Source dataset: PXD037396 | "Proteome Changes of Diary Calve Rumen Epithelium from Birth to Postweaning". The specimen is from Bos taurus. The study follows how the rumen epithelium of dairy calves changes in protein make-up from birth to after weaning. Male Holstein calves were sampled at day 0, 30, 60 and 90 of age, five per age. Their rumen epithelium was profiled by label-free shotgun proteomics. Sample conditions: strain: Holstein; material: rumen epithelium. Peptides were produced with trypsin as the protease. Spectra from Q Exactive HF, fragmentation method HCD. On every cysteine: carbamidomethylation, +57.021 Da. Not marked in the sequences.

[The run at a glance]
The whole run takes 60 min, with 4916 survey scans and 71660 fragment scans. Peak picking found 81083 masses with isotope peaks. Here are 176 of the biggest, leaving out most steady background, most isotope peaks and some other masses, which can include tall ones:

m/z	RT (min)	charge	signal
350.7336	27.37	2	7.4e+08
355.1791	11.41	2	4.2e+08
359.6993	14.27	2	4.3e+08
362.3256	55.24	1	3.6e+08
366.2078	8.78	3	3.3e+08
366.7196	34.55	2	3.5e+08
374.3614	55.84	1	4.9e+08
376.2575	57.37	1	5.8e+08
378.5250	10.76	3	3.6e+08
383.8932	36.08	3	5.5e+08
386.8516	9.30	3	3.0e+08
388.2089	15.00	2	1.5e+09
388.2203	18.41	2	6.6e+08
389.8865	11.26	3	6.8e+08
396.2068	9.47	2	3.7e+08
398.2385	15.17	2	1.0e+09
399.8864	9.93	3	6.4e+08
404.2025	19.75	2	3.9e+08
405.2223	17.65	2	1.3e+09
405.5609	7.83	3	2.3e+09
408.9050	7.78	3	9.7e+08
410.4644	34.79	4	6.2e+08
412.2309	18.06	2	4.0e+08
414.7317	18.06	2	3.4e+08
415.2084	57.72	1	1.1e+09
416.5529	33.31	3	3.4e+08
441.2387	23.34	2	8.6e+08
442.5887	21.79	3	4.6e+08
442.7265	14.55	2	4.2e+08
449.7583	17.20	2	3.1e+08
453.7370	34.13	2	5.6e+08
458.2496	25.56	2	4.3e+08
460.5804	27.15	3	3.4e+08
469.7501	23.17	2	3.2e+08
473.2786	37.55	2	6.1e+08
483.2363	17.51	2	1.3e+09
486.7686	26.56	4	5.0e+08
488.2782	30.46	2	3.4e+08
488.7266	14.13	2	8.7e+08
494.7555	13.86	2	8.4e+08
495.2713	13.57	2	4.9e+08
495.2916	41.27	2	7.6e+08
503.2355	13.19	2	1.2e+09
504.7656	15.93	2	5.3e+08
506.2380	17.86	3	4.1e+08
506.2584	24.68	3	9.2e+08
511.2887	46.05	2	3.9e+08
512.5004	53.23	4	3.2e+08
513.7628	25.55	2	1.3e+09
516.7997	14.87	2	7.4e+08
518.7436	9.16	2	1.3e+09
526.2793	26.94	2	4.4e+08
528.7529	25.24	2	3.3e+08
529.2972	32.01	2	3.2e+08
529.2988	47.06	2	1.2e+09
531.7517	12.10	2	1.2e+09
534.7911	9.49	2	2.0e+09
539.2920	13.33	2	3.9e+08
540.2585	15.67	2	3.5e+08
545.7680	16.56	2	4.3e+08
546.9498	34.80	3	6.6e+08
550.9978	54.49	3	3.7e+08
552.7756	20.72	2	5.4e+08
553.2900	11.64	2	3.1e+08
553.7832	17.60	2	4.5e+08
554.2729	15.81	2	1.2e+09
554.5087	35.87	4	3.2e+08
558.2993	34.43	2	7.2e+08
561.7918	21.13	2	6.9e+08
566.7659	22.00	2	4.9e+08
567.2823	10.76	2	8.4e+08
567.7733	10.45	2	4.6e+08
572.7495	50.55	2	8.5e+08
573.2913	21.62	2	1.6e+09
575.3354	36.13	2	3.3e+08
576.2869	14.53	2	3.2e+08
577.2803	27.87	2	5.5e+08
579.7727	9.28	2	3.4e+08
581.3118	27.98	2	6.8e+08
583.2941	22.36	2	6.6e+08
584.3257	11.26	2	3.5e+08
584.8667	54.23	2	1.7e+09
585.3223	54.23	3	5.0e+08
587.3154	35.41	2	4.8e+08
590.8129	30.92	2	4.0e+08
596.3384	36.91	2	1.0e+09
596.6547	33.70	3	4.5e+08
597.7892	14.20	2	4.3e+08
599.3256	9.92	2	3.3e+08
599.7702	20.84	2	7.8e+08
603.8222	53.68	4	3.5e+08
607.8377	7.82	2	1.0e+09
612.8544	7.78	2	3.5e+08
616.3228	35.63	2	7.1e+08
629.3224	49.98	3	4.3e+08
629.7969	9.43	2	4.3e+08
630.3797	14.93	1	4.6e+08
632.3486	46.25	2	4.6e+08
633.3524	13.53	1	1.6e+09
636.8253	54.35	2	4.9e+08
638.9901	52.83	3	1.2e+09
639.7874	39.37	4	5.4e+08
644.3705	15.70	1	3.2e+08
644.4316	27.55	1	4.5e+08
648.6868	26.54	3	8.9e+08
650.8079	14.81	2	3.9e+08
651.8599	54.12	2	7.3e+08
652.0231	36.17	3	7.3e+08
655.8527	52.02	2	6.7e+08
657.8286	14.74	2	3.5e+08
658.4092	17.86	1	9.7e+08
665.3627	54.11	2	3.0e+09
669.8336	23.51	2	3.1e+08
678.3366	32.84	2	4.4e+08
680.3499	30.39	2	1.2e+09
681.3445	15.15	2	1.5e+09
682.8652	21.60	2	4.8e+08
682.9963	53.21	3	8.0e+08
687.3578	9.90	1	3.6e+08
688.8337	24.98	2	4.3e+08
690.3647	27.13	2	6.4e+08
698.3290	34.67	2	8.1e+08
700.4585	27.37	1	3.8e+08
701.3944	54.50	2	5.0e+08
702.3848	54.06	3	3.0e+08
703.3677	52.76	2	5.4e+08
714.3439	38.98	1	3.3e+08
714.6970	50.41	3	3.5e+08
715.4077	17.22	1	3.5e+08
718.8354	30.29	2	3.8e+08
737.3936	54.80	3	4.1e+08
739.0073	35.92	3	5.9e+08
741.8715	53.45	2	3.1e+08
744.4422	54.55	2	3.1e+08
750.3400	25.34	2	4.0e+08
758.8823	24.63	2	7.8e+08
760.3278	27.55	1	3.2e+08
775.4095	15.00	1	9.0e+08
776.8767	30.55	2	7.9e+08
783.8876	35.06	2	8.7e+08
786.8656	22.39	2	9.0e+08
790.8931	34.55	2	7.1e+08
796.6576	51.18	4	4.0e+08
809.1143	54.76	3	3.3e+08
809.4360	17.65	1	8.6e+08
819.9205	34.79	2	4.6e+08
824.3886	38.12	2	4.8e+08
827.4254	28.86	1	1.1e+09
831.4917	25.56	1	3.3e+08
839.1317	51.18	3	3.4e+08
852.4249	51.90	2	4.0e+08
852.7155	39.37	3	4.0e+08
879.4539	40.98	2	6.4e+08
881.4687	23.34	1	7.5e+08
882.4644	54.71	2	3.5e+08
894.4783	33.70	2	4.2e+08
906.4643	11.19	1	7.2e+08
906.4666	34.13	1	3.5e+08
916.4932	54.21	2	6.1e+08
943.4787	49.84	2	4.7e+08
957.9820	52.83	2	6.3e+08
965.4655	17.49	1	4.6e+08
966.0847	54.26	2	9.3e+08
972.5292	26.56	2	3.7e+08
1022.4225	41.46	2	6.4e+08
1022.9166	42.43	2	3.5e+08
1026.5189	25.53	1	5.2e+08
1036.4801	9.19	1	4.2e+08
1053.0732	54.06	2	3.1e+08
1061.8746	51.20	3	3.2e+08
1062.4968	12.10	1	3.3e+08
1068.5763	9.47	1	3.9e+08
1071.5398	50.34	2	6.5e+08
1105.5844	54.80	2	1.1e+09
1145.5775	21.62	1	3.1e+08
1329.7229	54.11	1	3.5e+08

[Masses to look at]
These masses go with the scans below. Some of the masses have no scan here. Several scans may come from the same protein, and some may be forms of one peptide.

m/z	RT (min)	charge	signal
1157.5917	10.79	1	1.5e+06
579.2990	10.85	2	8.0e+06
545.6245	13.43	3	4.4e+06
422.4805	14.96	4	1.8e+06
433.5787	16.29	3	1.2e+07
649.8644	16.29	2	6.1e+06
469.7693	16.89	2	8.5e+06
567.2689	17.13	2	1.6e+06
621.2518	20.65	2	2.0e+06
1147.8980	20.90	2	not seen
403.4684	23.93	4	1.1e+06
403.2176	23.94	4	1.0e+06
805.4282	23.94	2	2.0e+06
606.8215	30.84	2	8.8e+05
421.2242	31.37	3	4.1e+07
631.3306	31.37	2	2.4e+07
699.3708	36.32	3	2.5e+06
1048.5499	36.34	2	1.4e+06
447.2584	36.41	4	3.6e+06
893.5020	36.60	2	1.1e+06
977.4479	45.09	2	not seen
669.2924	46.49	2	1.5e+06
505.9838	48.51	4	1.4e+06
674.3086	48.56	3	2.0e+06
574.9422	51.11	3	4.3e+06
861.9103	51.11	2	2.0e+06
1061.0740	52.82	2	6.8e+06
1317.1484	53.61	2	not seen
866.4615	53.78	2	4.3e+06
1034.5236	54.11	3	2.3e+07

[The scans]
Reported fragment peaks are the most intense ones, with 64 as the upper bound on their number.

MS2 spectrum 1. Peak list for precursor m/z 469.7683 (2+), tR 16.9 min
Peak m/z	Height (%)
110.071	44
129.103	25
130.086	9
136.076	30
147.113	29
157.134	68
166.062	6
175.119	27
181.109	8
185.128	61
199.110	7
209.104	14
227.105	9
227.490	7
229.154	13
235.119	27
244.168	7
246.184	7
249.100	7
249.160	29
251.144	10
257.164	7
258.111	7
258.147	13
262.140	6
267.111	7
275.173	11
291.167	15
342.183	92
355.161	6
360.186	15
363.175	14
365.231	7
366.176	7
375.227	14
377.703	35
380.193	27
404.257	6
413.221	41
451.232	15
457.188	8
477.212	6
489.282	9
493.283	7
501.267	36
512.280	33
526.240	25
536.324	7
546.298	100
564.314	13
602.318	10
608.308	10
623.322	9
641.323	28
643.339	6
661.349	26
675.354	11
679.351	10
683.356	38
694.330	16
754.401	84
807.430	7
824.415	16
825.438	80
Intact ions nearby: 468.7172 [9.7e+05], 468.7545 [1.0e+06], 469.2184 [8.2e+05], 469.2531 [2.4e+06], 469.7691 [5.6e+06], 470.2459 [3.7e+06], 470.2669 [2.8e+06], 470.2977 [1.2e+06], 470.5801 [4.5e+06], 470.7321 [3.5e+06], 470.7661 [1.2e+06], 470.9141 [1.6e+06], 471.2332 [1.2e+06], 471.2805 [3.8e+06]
Top candidate: IAIEHLDK
Confidence: very high
Assignments: 147.113 = y1, 262.140 = y2, 375.227 = y3, 512.280 = y4, 641.323 = y5, 754.401 = y6, 377.703 = y6++, 825.438 = y7, 413.221 = y7++, 185.128 = b2, 564.314 = b5, 129.103 = y1-H2O, 130.086 = y1-NH3, 623.322 = y5-H2O, 807.430 = y7-H2O, 546.298 = b5-H2O, 157.134 = a2, 366.176 = internal HLD, 380.193 = internal IEH, 451.232 = internal AIEH, 110.071 = immonium H
Probable second peptide in the scan: PHQYPALTPEQK [z=3] - 235.119 = b2, 275.173 = y2, 363.175 = b3, 501.267 = y4, 526.240 = b4, 694.330 = b6

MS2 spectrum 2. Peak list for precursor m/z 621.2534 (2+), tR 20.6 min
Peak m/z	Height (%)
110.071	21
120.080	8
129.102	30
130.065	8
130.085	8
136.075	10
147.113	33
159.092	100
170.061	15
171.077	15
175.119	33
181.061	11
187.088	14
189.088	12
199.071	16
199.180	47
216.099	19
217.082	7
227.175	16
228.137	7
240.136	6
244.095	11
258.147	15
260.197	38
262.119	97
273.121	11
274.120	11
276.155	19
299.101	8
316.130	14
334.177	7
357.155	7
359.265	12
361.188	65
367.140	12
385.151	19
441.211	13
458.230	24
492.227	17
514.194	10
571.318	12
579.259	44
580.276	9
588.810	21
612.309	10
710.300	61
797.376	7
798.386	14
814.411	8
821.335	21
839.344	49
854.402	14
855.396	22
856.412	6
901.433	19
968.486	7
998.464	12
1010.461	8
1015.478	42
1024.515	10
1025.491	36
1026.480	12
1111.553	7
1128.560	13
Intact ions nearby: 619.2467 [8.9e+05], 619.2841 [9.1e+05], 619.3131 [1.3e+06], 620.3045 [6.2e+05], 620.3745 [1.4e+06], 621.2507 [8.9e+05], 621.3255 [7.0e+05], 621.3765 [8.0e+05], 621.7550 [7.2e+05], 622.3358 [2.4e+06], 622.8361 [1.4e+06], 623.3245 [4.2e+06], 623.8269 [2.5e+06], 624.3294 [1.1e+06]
Top candidate: ESWEMSSEEK
Confidence: very high
Assignments: 147.113 = y1, 276.155 = y2, 492.227 = y4, 579.259 = y5, 710.300 = y6, 839.344 = y7, 217.082 = b2, 129.102 = y1-H2O, 130.085 = y1-NH3, 258.147 = y2-H2O, 821.335 = y7-H2O, 199.071 = b2-H2O, 385.151 = b3-H2O, 514.194 = b4-H2O, 189.088 = a2, 159.092 = immonium W

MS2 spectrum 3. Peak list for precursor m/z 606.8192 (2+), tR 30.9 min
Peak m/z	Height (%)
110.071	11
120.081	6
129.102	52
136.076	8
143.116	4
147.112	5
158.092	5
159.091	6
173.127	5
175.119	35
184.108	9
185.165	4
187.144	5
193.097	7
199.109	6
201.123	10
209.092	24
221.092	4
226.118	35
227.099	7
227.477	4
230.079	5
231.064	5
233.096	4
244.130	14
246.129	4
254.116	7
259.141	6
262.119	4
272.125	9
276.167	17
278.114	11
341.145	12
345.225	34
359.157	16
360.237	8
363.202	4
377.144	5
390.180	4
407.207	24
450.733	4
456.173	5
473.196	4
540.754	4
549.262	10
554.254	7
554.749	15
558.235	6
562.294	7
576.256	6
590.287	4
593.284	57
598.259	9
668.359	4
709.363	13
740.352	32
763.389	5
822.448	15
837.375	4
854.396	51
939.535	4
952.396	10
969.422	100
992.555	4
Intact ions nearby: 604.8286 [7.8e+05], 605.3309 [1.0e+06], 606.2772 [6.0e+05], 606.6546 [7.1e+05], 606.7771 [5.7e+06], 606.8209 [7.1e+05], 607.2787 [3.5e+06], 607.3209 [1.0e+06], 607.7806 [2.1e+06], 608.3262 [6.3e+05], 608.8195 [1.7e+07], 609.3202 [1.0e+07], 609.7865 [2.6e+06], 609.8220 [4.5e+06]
Top candidate: GYGIIFSN(deam)GKR
Confidence: high
Assignments: 175.119 = y1, 360.237 = y3, 562.294 = y5, 709.363 = y6, 822.448 = y7, 992.555 = y9, 221.092 = b2, 278.114 = b3, 158.092 = y1-NH3, 193.097 = a2, 120.081 = immonium F, 136.076 = immonium Y

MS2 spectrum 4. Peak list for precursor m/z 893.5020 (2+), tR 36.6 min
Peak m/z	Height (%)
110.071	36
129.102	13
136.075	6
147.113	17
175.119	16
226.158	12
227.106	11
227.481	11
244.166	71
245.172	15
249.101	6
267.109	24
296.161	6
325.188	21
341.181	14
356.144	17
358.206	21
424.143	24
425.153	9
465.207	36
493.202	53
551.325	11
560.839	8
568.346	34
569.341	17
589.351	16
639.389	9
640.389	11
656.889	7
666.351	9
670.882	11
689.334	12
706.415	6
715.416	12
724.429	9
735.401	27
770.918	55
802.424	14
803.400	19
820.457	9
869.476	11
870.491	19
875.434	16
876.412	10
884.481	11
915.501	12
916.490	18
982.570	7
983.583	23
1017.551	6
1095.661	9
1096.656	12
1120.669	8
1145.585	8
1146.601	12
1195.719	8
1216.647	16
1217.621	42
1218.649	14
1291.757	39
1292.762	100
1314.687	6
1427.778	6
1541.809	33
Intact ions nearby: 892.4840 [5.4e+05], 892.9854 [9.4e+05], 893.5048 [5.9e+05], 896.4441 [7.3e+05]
Top candidate: FGLRPTVVLHGYEAVK
Confidence: very high
Assignments: 147.113 = y1, 666.351 = y6, 803.400 = y7, 916.490 = y8, 1120.669 = b10, 560.839 = b10++, 589.351 = b11++, 670.882 = b12++, 735.401 = b13++, 770.918 = b14++, 820.457 = b15++, 129.102 = y1-H2O, 110.071 = immonium H, 136.075 = immonium Y

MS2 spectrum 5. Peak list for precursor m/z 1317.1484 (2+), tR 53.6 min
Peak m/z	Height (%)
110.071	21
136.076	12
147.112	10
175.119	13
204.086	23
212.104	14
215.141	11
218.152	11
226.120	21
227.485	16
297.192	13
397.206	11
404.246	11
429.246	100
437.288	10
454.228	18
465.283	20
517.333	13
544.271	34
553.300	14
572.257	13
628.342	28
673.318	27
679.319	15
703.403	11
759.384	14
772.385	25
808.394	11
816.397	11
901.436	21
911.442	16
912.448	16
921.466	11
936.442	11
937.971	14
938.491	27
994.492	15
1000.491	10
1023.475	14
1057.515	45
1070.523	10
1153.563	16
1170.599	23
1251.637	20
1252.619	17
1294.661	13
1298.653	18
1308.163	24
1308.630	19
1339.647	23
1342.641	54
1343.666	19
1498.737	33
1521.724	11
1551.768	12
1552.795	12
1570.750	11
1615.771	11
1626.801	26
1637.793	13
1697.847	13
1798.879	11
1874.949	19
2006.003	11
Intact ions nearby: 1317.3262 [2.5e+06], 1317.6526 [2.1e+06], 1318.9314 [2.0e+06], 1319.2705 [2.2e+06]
Top candidate: TILHYMGTSTFSEYTVVADISVAK
Confidence: high
Assignments: 147.112 = y1, 218.152 = y2, 404.246 = y4, 517.333 = y5, 703.403 = y7, 1874.949 = y18, 937.971 = y18++, 2006.003 = y19, 1153.563 = y21++, 215.141 = b2, 465.283 = b4, 628.342 = b5, 759.384 = b6, 816.397 = b7, 1252.619 = b11, 1339.647 = b12, 994.492 = y19-H2O++, 437.288 = a4, 1308.163 = precursor-H2O++, 1308.630 = precursor-NH3++, 110.071 = immonium H, 136.076 = immonium Y

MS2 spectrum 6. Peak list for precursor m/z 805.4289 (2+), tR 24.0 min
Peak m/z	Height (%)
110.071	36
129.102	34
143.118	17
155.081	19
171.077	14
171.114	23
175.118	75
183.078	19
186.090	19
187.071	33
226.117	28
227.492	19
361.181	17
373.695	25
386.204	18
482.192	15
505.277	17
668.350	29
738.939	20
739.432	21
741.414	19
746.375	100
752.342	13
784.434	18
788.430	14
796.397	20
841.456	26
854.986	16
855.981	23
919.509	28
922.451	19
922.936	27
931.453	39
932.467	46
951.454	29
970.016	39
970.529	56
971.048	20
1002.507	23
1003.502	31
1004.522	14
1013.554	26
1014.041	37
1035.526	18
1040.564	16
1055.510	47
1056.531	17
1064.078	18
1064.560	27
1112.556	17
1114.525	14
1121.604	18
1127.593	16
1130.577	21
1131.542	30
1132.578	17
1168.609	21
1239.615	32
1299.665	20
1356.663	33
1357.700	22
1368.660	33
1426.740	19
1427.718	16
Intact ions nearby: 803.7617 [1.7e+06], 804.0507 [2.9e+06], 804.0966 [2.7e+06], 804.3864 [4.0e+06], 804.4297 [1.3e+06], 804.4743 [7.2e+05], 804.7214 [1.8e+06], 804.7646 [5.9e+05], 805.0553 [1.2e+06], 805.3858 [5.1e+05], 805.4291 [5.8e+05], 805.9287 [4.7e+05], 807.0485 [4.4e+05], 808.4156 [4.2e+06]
Top candidate: KLEALCNIHENIR
Confidence: very high
Assignments: 175.118 = y1, 668.350 = y5, 1055.510 = y8, 1168.609 = y9, 1239.615 = y10, 1368.660 = y11, 110.071 = immonium H

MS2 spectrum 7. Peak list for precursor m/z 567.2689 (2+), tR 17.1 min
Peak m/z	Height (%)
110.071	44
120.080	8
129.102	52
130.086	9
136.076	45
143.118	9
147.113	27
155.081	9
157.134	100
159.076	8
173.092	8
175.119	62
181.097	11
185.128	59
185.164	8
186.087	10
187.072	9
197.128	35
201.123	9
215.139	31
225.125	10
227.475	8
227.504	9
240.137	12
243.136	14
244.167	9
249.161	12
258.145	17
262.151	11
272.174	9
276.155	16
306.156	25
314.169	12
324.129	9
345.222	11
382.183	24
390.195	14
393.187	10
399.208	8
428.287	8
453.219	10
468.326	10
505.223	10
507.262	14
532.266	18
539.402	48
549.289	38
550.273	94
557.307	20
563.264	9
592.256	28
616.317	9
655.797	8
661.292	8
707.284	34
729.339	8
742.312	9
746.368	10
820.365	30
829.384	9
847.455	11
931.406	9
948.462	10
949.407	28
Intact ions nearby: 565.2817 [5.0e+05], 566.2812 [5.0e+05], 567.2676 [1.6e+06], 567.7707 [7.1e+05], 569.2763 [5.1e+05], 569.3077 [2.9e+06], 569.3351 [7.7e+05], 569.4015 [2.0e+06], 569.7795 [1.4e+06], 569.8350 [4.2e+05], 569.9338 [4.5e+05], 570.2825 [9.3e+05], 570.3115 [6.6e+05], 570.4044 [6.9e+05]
Top candidate: ALELDSN(deam)NEK
Confidence: high
Lower-ranked matches: ALELDSNN(deam)EK, very low
Assignments under the best match: 147.113 = y1, 276.155 = y2, 390.195 = y3, 505.223 = y4, 592.256 = y5, 707.284 = y6, 820.365 = y7, 949.407 = y8, 185.128 = b2, 314.169 = b3, 129.102 = y1-H2O, 130.086 = y1-NH3, 258.145 = y2-H2O, 931.406 = y8-H2O, 157.134 = a2

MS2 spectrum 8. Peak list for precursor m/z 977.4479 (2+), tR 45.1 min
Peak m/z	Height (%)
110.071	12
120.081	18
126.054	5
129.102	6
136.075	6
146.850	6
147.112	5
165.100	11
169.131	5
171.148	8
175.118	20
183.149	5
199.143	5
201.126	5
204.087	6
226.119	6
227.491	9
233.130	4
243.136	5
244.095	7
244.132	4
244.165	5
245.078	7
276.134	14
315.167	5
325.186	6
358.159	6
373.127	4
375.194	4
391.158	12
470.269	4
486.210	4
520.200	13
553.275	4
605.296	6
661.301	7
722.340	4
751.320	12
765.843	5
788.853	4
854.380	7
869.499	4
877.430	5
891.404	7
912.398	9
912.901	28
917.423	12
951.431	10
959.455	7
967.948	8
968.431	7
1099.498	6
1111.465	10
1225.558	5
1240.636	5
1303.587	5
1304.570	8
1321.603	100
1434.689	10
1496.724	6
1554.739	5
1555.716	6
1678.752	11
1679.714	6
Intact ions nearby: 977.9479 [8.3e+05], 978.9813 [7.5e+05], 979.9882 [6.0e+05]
Top candidate: FQDELPLCSLSSSDEAR
Confidence: very high
Assignments: 175.118 = y1, 375.194 = y3, 751.320 = y7, 951.431 = y9, 1111.465 = y10, 1321.603 = y12, 661.301 = y12++, 1434.689 = y13, 1678.752 = y15, 276.134 = b2, 391.158 = b3, 520.200 = b4, 1303.587 = y12-H2O, 1304.570 = y12-NH3, 968.431 = precursor-H2O++, 245.078 = internal DE, 358.159 = internal DEL, 120.081 = immonium F

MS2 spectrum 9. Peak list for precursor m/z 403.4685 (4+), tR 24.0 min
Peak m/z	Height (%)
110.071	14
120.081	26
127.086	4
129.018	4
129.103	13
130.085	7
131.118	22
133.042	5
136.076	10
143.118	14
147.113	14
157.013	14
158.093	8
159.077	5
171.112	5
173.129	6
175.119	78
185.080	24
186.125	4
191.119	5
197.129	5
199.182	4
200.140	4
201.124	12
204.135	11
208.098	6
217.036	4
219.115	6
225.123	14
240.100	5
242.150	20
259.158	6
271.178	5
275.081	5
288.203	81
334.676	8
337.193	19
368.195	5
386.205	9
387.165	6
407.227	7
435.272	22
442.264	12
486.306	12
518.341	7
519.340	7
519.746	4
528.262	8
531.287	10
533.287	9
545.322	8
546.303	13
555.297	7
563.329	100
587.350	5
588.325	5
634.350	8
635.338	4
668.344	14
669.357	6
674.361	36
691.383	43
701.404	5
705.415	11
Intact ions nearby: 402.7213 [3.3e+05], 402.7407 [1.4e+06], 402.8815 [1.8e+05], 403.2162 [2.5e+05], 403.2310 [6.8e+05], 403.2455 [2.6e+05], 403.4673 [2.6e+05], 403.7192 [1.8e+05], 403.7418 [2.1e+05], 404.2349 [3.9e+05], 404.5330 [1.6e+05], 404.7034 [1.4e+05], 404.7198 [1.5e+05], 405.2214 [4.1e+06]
Top candidate: KLEALCNIHENIR at M+1
Confidence: very high
Assignments: 175.119 = y1, 288.203 = y2, 531.287 = y4, 668.344 = y5, 334.676 = y5++, 528.262 = y8++, 442.264 = b4, 158.093 = y1-NH3, 271.178 = y2-NH3, 519.746 = y8-NH3++, 110.071 = immonium H, 133.042 = immonium C(cam)

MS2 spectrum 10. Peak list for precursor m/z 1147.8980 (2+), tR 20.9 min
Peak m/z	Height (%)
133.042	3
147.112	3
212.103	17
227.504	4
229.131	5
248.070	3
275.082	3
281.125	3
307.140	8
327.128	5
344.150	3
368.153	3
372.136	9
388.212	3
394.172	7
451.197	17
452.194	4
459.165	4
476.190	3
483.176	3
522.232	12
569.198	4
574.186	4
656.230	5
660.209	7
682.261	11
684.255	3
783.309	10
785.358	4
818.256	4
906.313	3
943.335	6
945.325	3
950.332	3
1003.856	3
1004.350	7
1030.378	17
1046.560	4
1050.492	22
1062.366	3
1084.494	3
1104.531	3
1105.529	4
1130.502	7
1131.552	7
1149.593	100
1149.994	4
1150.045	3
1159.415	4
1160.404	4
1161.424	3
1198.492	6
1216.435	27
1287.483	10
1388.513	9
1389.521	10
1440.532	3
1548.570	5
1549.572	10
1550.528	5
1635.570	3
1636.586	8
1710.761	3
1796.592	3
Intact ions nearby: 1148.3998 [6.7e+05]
Top candidate: (ac)-MDPNCSCTAGESCTCAGSCK
Confidence: very high
Assignments: 147.112 = y1, 307.140 = y2, 394.172 = y3, 451.197 = y4, 522.232 = y5, 682.261 = y6, 783.309 = y7, 943.335 = y8, 1030.378 = y9, 1159.415 = y10, 1216.435 = y11, 1287.483 = y12, 1388.513 = y13, 1548.570 = y14, 1635.570 = y15, 1003.856 = y18++, 660.209 = b5, 327.128 = internal DPN, 459.165 = internal PNCS, 133.042 = immonium C(cam), 1004.350 = y18++ iso1, 1389.521 = y13 iso1

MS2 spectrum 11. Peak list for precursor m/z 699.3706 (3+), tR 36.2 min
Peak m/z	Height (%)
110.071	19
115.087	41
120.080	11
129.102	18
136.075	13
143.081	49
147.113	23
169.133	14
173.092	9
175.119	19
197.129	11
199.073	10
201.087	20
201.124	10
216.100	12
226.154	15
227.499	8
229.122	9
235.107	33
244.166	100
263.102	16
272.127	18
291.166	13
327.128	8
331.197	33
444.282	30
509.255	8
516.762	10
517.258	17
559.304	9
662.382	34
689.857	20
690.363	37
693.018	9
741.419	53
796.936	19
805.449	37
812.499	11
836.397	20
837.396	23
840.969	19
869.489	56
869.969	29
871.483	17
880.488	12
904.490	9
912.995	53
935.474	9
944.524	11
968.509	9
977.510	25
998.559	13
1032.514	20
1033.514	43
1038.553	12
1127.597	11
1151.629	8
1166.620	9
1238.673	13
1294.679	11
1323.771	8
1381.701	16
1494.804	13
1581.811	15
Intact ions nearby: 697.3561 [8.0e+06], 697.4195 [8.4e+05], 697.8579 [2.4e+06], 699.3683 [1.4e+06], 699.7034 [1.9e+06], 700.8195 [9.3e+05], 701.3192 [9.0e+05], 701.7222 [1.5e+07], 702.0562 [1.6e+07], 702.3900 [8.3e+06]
Top candidate: AAESGAQSAPLRLEGVDISPK
Confidence: very high
Assignments: 147.113 = y1, 244.166 = y2, 331.197 = y3, 444.282 = y4, 559.304 = y5, 1323.771 = y12, 662.382 = y12++, 741.419 = y14++, 805.449 = y15++, 840.969 = y16++, 912.995 = y18++, 977.510 = y19++, 143.081 = b2, 272.127 = b3, 1381.701 = b14, 129.102 = y1-H2O, 226.154 = y2-H2O, 796.936 = y15-NH3++, 904.490 = y18-NH3++, 968.509 = y19-H2O++, 115.087 = a2, 173.092 = internal AE-CO, 201.087 = internal AE, 201.124 = internal IS, 216.100 = internal QS

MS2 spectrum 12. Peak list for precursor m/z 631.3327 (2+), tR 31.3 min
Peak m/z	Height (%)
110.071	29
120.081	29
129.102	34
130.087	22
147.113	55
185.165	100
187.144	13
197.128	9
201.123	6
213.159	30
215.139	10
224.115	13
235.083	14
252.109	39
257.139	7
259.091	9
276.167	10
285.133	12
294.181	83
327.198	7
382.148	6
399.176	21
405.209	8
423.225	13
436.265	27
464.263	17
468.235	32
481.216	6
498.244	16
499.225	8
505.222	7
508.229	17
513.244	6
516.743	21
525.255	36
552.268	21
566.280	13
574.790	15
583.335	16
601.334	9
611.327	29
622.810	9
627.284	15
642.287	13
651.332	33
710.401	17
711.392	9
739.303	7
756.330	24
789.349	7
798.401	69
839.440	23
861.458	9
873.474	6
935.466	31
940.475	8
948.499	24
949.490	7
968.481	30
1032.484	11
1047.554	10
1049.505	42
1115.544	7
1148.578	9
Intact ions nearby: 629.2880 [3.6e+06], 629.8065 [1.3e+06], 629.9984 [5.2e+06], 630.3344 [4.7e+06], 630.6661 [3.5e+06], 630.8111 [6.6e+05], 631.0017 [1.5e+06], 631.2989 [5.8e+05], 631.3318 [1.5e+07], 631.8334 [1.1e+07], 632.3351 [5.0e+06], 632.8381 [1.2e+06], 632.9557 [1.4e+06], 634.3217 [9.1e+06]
Top candidate: LVNHFVEEFK
Confidence: very high
Assignments: 147.113 = y1, 294.181 = y2, 423.225 = y3, 552.268 = y4, 651.332 = y5, 798.401 = y6, 935.466 = y7, 468.235 = y7++, 1049.505 = y8, 525.255 = y8++, 1148.578 = y9, 574.790 = y9++, 213.159 = b2, 327.198 = b3, 464.263 = b4, 611.327 = b5, 710.401 = b6, 839.440 = b7, 968.481 = b8, 1115.544 = b9, 129.102 = y1-H2O, 130.087 = y1-NH3, 405.209 = y3-H2O, 1032.484 = y8-NH3, 516.743 = y8-NH3++, 566.280 = y9-NH3++, 185.165 = a2, 436.265 = a4, 583.335 = a5, 622.810 = precursor-NH3++, 224.115 = internal NH-CO, 252.109 = internal NH, 257.139 = internal HF-CO, 259.091 = internal EE, 285.133 = internal HF, 399.176 = internal NHF, 498.244 = internal VNHF, 513.244 = internal HFVE, 110.071 = immonium H, 120.081 = immonium F

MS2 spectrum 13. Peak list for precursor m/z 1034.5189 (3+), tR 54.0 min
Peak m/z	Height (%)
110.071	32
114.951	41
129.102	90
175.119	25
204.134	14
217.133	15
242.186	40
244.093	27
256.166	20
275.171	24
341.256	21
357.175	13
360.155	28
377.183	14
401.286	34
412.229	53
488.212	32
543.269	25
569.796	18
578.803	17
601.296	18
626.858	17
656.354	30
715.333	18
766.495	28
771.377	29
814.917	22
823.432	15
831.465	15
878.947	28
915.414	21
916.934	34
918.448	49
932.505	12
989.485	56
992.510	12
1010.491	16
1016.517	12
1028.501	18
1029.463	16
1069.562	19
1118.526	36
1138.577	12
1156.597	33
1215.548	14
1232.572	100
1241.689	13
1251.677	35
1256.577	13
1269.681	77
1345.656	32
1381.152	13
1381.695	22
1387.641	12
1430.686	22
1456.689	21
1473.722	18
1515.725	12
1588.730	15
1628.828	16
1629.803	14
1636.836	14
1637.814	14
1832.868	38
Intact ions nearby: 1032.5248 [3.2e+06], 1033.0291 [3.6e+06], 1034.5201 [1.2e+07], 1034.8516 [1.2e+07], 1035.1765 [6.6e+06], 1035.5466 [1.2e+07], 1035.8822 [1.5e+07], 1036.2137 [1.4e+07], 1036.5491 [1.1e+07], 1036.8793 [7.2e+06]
Top candidate: IKVDEFVTHSLPFDQINEAFDLMHAGK
Confidence: very high
Assignments: 204.134 = y2, 275.171 = y3, 412.229 = y4, 543.269 = y5, 656.354 = y6, 771.377 = y7, 918.448 = y8, 989.485 = y9, 1118.526 = y10, 1232.572 = y11, 1345.656 = y12, 1473.722 = y13, 1588.730 = y14, 1832.868 = y16, 916.934 = y16++, 1381.152 = y24++, 1430.686 = y25++, 242.186 = b2, 341.256 = b3, 831.465 = b7, 932.505 = b8, 1069.562 = b9, 1156.597 = b10, 578.803 = b10++, 1269.681 = b11, 1628.828 = b14, 814.917 = b14++, 878.947 = b15++, 992.510 = b17++, 129.102 = y1-H2O, 1215.548 = y11-NH3, 1456.689 = y13-NH3, 1138.577 = b10-H2O, 569.796 = b10-H2O++, 1251.677 = b11-H2O, 1241.689 = a11, 244.093 = internal DQ, 357.175 = internal DQI, 360.155 = internal PFD, 488.212 = internal PFDQ, 601.296 = internal PFDQI, 110.071 = immonium H

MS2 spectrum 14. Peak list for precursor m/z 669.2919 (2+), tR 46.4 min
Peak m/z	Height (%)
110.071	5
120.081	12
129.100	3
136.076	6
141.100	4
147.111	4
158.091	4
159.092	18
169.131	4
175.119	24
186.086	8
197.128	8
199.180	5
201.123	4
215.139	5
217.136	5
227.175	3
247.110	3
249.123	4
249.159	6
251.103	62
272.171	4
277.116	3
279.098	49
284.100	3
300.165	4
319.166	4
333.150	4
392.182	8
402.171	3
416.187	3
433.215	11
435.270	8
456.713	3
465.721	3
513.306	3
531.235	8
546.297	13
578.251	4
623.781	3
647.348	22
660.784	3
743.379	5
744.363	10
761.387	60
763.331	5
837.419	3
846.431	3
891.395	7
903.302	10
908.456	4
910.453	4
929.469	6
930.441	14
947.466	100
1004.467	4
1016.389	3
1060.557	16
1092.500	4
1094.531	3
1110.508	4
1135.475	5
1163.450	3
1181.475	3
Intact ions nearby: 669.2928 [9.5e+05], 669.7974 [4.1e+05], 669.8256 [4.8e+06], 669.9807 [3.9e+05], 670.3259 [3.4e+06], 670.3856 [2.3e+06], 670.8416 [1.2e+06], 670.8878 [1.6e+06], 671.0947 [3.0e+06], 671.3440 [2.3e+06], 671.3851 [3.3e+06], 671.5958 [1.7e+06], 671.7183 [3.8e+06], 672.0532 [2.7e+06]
Top candidate: unassigned

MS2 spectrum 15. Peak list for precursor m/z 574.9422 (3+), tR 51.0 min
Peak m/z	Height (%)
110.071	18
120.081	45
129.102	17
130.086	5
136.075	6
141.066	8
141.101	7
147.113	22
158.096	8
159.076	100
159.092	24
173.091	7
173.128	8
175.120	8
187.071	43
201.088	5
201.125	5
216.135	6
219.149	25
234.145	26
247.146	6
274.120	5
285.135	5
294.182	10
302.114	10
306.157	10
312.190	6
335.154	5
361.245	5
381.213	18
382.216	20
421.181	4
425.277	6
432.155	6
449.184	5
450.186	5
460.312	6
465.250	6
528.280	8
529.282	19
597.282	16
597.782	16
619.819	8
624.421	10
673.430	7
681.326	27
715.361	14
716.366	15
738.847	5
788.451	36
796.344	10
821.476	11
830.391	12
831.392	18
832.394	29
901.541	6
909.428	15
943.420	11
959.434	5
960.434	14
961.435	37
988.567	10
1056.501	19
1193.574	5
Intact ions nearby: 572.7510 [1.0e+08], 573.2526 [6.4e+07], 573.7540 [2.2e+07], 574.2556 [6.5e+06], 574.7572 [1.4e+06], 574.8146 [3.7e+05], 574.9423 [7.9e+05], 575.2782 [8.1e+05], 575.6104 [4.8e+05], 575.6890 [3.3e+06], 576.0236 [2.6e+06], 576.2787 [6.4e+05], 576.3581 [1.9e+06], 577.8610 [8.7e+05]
Top candidate: VFDPAHFLDESGNFK
Confidence: very high
Assignments: 147.113 = y1, 294.182 = y2, 465.250 = y4, 681.326 = y6, 796.344 = y7, 909.428 = y8, 1056.501 = y9, 1193.574 = y10, 597.282 = y10++, 738.847 = y13++, 247.146 = b2, 129.102 = y1-H2O, 130.086 = y1-NH3, 219.149 = a2, 306.157 = internal PAH, 421.181 = internal DPAH, 110.071 = immonium H, 120.081 = immonium F, 597.782 = y10++ iso1

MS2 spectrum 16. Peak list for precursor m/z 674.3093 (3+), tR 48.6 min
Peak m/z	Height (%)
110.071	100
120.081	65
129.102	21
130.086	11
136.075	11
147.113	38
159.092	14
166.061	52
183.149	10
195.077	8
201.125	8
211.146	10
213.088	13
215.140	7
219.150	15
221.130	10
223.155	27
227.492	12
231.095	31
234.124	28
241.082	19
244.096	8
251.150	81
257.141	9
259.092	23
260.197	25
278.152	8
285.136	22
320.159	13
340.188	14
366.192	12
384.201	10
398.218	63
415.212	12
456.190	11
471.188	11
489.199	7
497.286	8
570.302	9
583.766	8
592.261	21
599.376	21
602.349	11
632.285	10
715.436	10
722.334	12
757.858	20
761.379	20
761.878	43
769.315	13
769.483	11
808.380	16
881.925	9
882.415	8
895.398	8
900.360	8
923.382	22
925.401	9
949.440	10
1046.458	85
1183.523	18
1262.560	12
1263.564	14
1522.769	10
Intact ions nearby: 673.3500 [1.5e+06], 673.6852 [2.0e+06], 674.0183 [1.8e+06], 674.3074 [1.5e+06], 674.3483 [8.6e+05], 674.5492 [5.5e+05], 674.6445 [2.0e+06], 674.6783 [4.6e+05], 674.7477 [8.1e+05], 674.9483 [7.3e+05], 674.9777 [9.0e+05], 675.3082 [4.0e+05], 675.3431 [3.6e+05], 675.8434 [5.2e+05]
Top candidate: EEFTAFLHPEEFEHMK
Confidence: very high
Assignments: 147.113 = y1, 278.152 = y2, 415.212 = y3, 1046.458 = y8, 1183.523 = y9, 592.261 = y9++, 722.334 = y11++, 757.858 = y12++, 808.380 = y13++, 881.925 = y14++, 259.092 = b2, 129.102 = y1-H2O, 130.086 = y1-NH3, 241.082 = b2-H2O, 489.199 = b4-H2O, 231.095 = a2, 320.159 = internal FTA, 398.218 = internal FLH, 769.315 = internal PEEFEH, 110.071 = immonium H, 120.081 = immonium F

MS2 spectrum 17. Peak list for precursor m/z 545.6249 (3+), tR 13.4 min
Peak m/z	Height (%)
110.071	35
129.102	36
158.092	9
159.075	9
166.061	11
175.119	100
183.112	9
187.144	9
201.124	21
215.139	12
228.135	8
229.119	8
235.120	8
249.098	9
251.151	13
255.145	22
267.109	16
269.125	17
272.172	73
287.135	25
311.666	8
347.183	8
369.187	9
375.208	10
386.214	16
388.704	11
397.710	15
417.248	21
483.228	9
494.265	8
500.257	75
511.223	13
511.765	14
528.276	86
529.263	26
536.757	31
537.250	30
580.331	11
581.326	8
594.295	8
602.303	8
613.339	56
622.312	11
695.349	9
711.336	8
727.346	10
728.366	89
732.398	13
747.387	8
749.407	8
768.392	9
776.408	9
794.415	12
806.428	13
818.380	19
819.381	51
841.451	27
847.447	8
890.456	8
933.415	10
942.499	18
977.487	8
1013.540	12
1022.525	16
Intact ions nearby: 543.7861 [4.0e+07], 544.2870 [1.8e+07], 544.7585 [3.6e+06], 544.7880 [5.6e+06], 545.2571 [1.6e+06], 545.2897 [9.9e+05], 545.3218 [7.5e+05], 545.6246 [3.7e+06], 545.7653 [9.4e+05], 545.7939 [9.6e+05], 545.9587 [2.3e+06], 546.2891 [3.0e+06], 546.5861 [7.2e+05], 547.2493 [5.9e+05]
Top candidate: VKEHQATLDINNPR
Confidence: very high
Assignments: 175.119 = y1, 272.172 = y2, 386.214 = y3, 500.257 = y4, 613.339 = y5, 728.366 = y6, 841.451 = y7, 942.499 = y8, 1013.540 = y9, 768.392 = y13++, 311.666 = b5++, 347.183 = b6++, 794.415 = b7, 397.710 = b7++, 1022.525 = b9, 511.765 = b9++, 158.092 = y1-NH3, 255.145 = y2-NH3, 369.187 = y3-NH3, 483.228 = y4-NH3, 711.336 = y6-NH3, 695.349 = y12-H2O++, 776.408 = b7-H2O, 388.704 = b7-H2O++, 187.144 = internal TL-CO, 201.124 = internal LD-CO, 215.139 = internal TL, 228.135 = internal IN, 229.119 = internal LD, 249.098 = internal EH-H2O, 267.109 = internal EH, 110.071 = immonium H

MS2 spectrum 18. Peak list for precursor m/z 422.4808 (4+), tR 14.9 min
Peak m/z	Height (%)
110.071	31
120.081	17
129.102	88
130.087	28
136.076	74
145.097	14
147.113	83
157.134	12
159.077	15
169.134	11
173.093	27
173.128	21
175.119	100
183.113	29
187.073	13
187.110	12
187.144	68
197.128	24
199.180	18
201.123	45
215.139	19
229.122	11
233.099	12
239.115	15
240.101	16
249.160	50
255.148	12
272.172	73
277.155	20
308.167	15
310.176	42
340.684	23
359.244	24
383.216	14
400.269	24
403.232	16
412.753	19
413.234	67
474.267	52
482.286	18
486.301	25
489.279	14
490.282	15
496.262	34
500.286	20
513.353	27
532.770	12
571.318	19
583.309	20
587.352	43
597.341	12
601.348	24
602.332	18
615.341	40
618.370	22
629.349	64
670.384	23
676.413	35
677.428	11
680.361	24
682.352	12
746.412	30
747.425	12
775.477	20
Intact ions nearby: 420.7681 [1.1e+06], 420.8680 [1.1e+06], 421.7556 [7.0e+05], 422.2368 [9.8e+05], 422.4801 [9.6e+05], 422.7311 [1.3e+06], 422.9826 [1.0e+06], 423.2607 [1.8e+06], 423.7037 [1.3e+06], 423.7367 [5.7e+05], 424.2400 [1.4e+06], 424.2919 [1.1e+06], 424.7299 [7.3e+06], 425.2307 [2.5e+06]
Top candidate: MEKGEHSIVYLKPR
Confidence: high
Assignments: 175.119 = y1, 272.172 = y2, 400.269 = y3, 513.353 = y4, 676.413 = y5, 775.477 = y6, 255.148 = y2-NH3, 233.099 = a2, 110.071 = immonium H, 136.076 = immonium Y

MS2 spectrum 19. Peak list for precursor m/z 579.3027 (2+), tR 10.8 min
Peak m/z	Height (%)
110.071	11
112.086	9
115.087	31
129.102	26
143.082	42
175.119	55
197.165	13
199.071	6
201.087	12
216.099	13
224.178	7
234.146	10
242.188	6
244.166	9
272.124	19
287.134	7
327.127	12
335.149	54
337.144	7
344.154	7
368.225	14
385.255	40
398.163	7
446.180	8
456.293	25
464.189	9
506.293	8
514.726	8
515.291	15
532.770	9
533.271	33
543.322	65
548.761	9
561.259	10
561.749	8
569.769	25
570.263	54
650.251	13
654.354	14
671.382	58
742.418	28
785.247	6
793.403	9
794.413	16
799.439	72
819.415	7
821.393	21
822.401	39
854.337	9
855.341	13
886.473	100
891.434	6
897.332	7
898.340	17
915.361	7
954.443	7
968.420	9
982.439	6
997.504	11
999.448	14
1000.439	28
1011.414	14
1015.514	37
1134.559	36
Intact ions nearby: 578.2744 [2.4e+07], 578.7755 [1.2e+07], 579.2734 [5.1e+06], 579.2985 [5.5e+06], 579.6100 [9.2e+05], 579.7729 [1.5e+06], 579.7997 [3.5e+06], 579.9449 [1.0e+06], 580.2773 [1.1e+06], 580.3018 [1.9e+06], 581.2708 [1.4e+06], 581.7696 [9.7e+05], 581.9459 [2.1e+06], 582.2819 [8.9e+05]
Top candidate: AAESGAQSAPLR
Confidence: very high
Assignments: 175.119 = y1, 385.255 = y3, 456.293 = y4, 543.322 = y5, 671.382 = y6, 742.418 = y7, 799.439 = y8, 886.473 = y9, 1015.514 = y10, 143.082 = b2, 272.124 = b3, 368.225 = y3-NH3, 654.354 = y6-NH3, 997.504 = y10-H2O, 398.163 = b5-H2O, 115.087 = a2, 201.087 = internal AE, 216.099 = internal QS, 287.134 = internal AQS, 344.154 = internal SGAQ, 112.086 = immonium R-NH3

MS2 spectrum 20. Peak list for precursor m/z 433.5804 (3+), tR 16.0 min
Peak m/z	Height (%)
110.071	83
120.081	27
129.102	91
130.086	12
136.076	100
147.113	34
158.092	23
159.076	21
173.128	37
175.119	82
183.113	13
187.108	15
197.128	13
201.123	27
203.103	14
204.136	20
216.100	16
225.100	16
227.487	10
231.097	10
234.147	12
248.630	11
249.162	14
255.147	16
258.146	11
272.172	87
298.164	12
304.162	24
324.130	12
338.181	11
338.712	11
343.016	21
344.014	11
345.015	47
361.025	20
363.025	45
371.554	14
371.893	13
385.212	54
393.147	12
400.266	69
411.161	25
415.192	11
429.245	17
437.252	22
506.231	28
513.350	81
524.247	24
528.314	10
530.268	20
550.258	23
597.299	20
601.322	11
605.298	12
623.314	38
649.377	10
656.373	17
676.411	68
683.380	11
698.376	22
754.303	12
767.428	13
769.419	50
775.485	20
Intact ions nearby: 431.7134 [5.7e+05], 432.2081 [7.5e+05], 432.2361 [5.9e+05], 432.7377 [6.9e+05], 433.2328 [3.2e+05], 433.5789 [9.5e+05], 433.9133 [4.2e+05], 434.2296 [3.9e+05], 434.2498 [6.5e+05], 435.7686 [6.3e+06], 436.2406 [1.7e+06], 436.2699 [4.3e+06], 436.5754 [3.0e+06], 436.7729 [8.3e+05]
Compared with scan 18, this peptide measures about 388.17 Da lighter. Recurring here: scan 18's y1, y2, y3, y4, y5 and y6.
Top candidate: GEHSIVYLKPR
Confidence: very high
Assignments: 175.119 = y1, 272.172 = y2, 400.266 = y3, 513.350 = y4, 676.411 = y5, 338.712 = y5++, 775.485 = y6, 371.554 = y9+++, 324.130 = b3, 411.161 = b4, 524.247 = b5, 623.314 = b6, 158.092 = y1-NH3, 255.147 = y2-NH3, 393.147 = b4-H2O, 506.231 = b5-H2O, 605.298 = b6-H2O, 159.076 = a2, 173.128 = internal SI-CO, 183.113 = internal SI-H2O, 201.123 = internal SI, 225.100 = internal HS, 338.181 = internal HSI, 437.252 = internal HSIV, 110.071 = immonium H, 136.076 = immonium Y

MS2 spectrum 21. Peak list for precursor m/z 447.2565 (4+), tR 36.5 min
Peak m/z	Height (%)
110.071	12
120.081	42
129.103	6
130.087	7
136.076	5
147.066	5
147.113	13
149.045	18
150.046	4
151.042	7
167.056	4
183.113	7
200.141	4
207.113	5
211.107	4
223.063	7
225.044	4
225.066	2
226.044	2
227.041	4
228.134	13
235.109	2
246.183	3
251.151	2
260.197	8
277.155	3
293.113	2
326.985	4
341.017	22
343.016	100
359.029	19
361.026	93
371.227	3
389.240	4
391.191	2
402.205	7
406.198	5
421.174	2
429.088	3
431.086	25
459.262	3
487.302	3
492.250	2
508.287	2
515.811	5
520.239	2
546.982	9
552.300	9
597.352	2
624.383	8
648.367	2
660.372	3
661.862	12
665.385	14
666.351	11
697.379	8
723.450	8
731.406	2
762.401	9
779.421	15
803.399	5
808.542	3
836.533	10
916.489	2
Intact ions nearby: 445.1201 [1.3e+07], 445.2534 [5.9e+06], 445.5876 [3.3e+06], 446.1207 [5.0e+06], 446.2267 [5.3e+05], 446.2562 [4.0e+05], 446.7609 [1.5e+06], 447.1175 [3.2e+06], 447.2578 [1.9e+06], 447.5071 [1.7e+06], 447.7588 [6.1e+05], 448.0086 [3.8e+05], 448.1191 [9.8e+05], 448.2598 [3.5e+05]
The same neutral mass as scan 4, in a different charge state and at about the same time. Shared peaks include scan 4's y1, y6, y7 and y8.
Top candidate: FGLRPTVVLHGYEAVK
Confidence: high
Assignments: 147.113 = y1, 246.183 = y2, 666.351 = y6, 803.399 = y7, 402.205 = y7++, 916.489 = y8, 508.287 = y9++, 546.982 = y15+++, 129.103 = y1-H2O, 130.087 = y1-NH3, 661.862 = b12-H2O++, 762.401 = b14-NH3++, 421.174 = internal GYEA, 110.071 = immonium H, 120.081 = immonium F, 136.076 = immonium Y

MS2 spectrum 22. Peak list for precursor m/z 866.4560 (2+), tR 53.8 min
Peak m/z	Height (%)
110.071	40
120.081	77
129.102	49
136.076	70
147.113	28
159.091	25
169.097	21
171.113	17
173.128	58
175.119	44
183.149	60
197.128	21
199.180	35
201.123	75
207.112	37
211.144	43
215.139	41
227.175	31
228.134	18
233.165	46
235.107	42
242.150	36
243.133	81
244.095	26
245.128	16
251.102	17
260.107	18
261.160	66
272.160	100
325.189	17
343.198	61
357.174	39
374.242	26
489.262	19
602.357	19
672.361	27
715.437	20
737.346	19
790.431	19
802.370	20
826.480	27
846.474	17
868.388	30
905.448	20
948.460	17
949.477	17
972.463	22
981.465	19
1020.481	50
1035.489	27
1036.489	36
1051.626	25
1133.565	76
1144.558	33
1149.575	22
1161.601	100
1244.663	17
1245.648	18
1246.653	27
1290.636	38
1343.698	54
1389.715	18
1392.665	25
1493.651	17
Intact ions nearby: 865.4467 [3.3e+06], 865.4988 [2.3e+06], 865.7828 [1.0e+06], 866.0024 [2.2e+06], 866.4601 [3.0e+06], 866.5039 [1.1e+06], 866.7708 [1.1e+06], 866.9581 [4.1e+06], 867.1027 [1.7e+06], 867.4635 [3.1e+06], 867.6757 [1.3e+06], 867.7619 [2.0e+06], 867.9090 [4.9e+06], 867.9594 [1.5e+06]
Top candidate: SLAAVEPSMMLLENVK
Confidence: very high
Assignments: 147.113 = y1, 489.262 = y4, 602.357 = y5, 715.437 = y6, 846.474 = y7, 1161.601 = y10, 1290.636 = y11, 1389.715 = y12, 201.123 = b2, 272.160 = b3, 343.198 = b4, 129.102 = y1-H2O, 1144.558 = y10-NH3, 325.189 = b4-H2O, 173.128 = a2, 242.150 = internal AAV, 357.174 = internal LEN

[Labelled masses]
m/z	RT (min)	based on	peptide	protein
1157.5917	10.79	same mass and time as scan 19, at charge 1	AAESGAQSAPLR	FKBP4
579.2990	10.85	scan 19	AAESGAQSAPLR	FKBP4
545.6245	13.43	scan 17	VKEHQATLDINNPR	CYP2C90
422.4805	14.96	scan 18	MEKGEHSIVYLKPR	FKBP4
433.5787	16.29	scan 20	GEHSIVYLKPR	FKBP4
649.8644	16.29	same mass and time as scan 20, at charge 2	GEHSIVYLKPR	FKBP4
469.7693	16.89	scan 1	IAIEHLDK	CCT5
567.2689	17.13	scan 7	ALELDSN(deam)NEK (site uncertain)	FKBP4
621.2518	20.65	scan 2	ESWEMSSEEK	FKBP4
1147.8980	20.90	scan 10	(ac)-MDPNCSCTAGESCTCAGSCK	MT2A
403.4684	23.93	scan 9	KLEALCNIHENIR at M+1	COPA
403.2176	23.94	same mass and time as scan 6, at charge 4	KLEALCNIHENIR	COPA
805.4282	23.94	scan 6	KLEALCNIHENIR	COPA
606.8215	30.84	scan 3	GYGIIFSN(deam)GKR	CYP2C90
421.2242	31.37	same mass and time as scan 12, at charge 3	LVNHFVEEFK	HSPA1A (or a close relative)
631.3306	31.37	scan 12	LVNHFVEEFK	HSPA1A (or a close relative)
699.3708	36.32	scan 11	AAESGAQSAPLRLEGVDISPK	FKBP4
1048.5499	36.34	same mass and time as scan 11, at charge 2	AAESGAQSAPLRLEGVDISPK	FKBP4
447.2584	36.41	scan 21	FGLRPTVVLHGYEAVK	CYP2C90
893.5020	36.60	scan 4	FGLRPTVVLHGYEAVK	CYP2C90
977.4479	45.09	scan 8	FQDELPLCSLSSSDEAR	UEVLD
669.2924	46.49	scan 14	unknown	-
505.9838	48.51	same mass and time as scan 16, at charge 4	EEFTAFLHPEEFEHMK	RCN1
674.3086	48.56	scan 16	EEFTAFLHPEEFEHMK	RCN1
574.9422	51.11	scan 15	VFDPAHFLDESGNFK	CYP2C90
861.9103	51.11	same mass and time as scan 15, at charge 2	VFDPAHFLDESGNFK	CYP2C90
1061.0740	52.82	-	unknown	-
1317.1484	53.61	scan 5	TILHYMGTSTFSEYTVVADISVAK	ADH5
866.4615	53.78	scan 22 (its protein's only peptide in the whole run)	SLAAVEPSMMLLENVK	FAM151B (rests on one peptide)
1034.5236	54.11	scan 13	IKVDEFVTHSLPFDQINEAFDLMHAGK	ADH5

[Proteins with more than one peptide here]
- Scans 2, 7, 11, 18, 19 and 20: 6 peptides of Peptidyl-prolyl cis-trans isomerase FKBP4 (FKBP4, Q9TRY0). These scans cover residues 8-28, 211-224, 257-266 and 345-354 of its 459 residues.
- Scans 3, 4, 15, 17 and 21: 4 peptides of unspecific monooxygenase (CYP2C90, A0AAA9TR99). These scans cover residues 69-84, 109-119, 248-261 and 419-433 of its 503 residues.
- Scans 5 and 13: 2 peptides of Alcohol dehydrogenase class-3 (ADH5, Q3ZC42). These scans cover residues 136-159 and 340-366 of its 374 residues.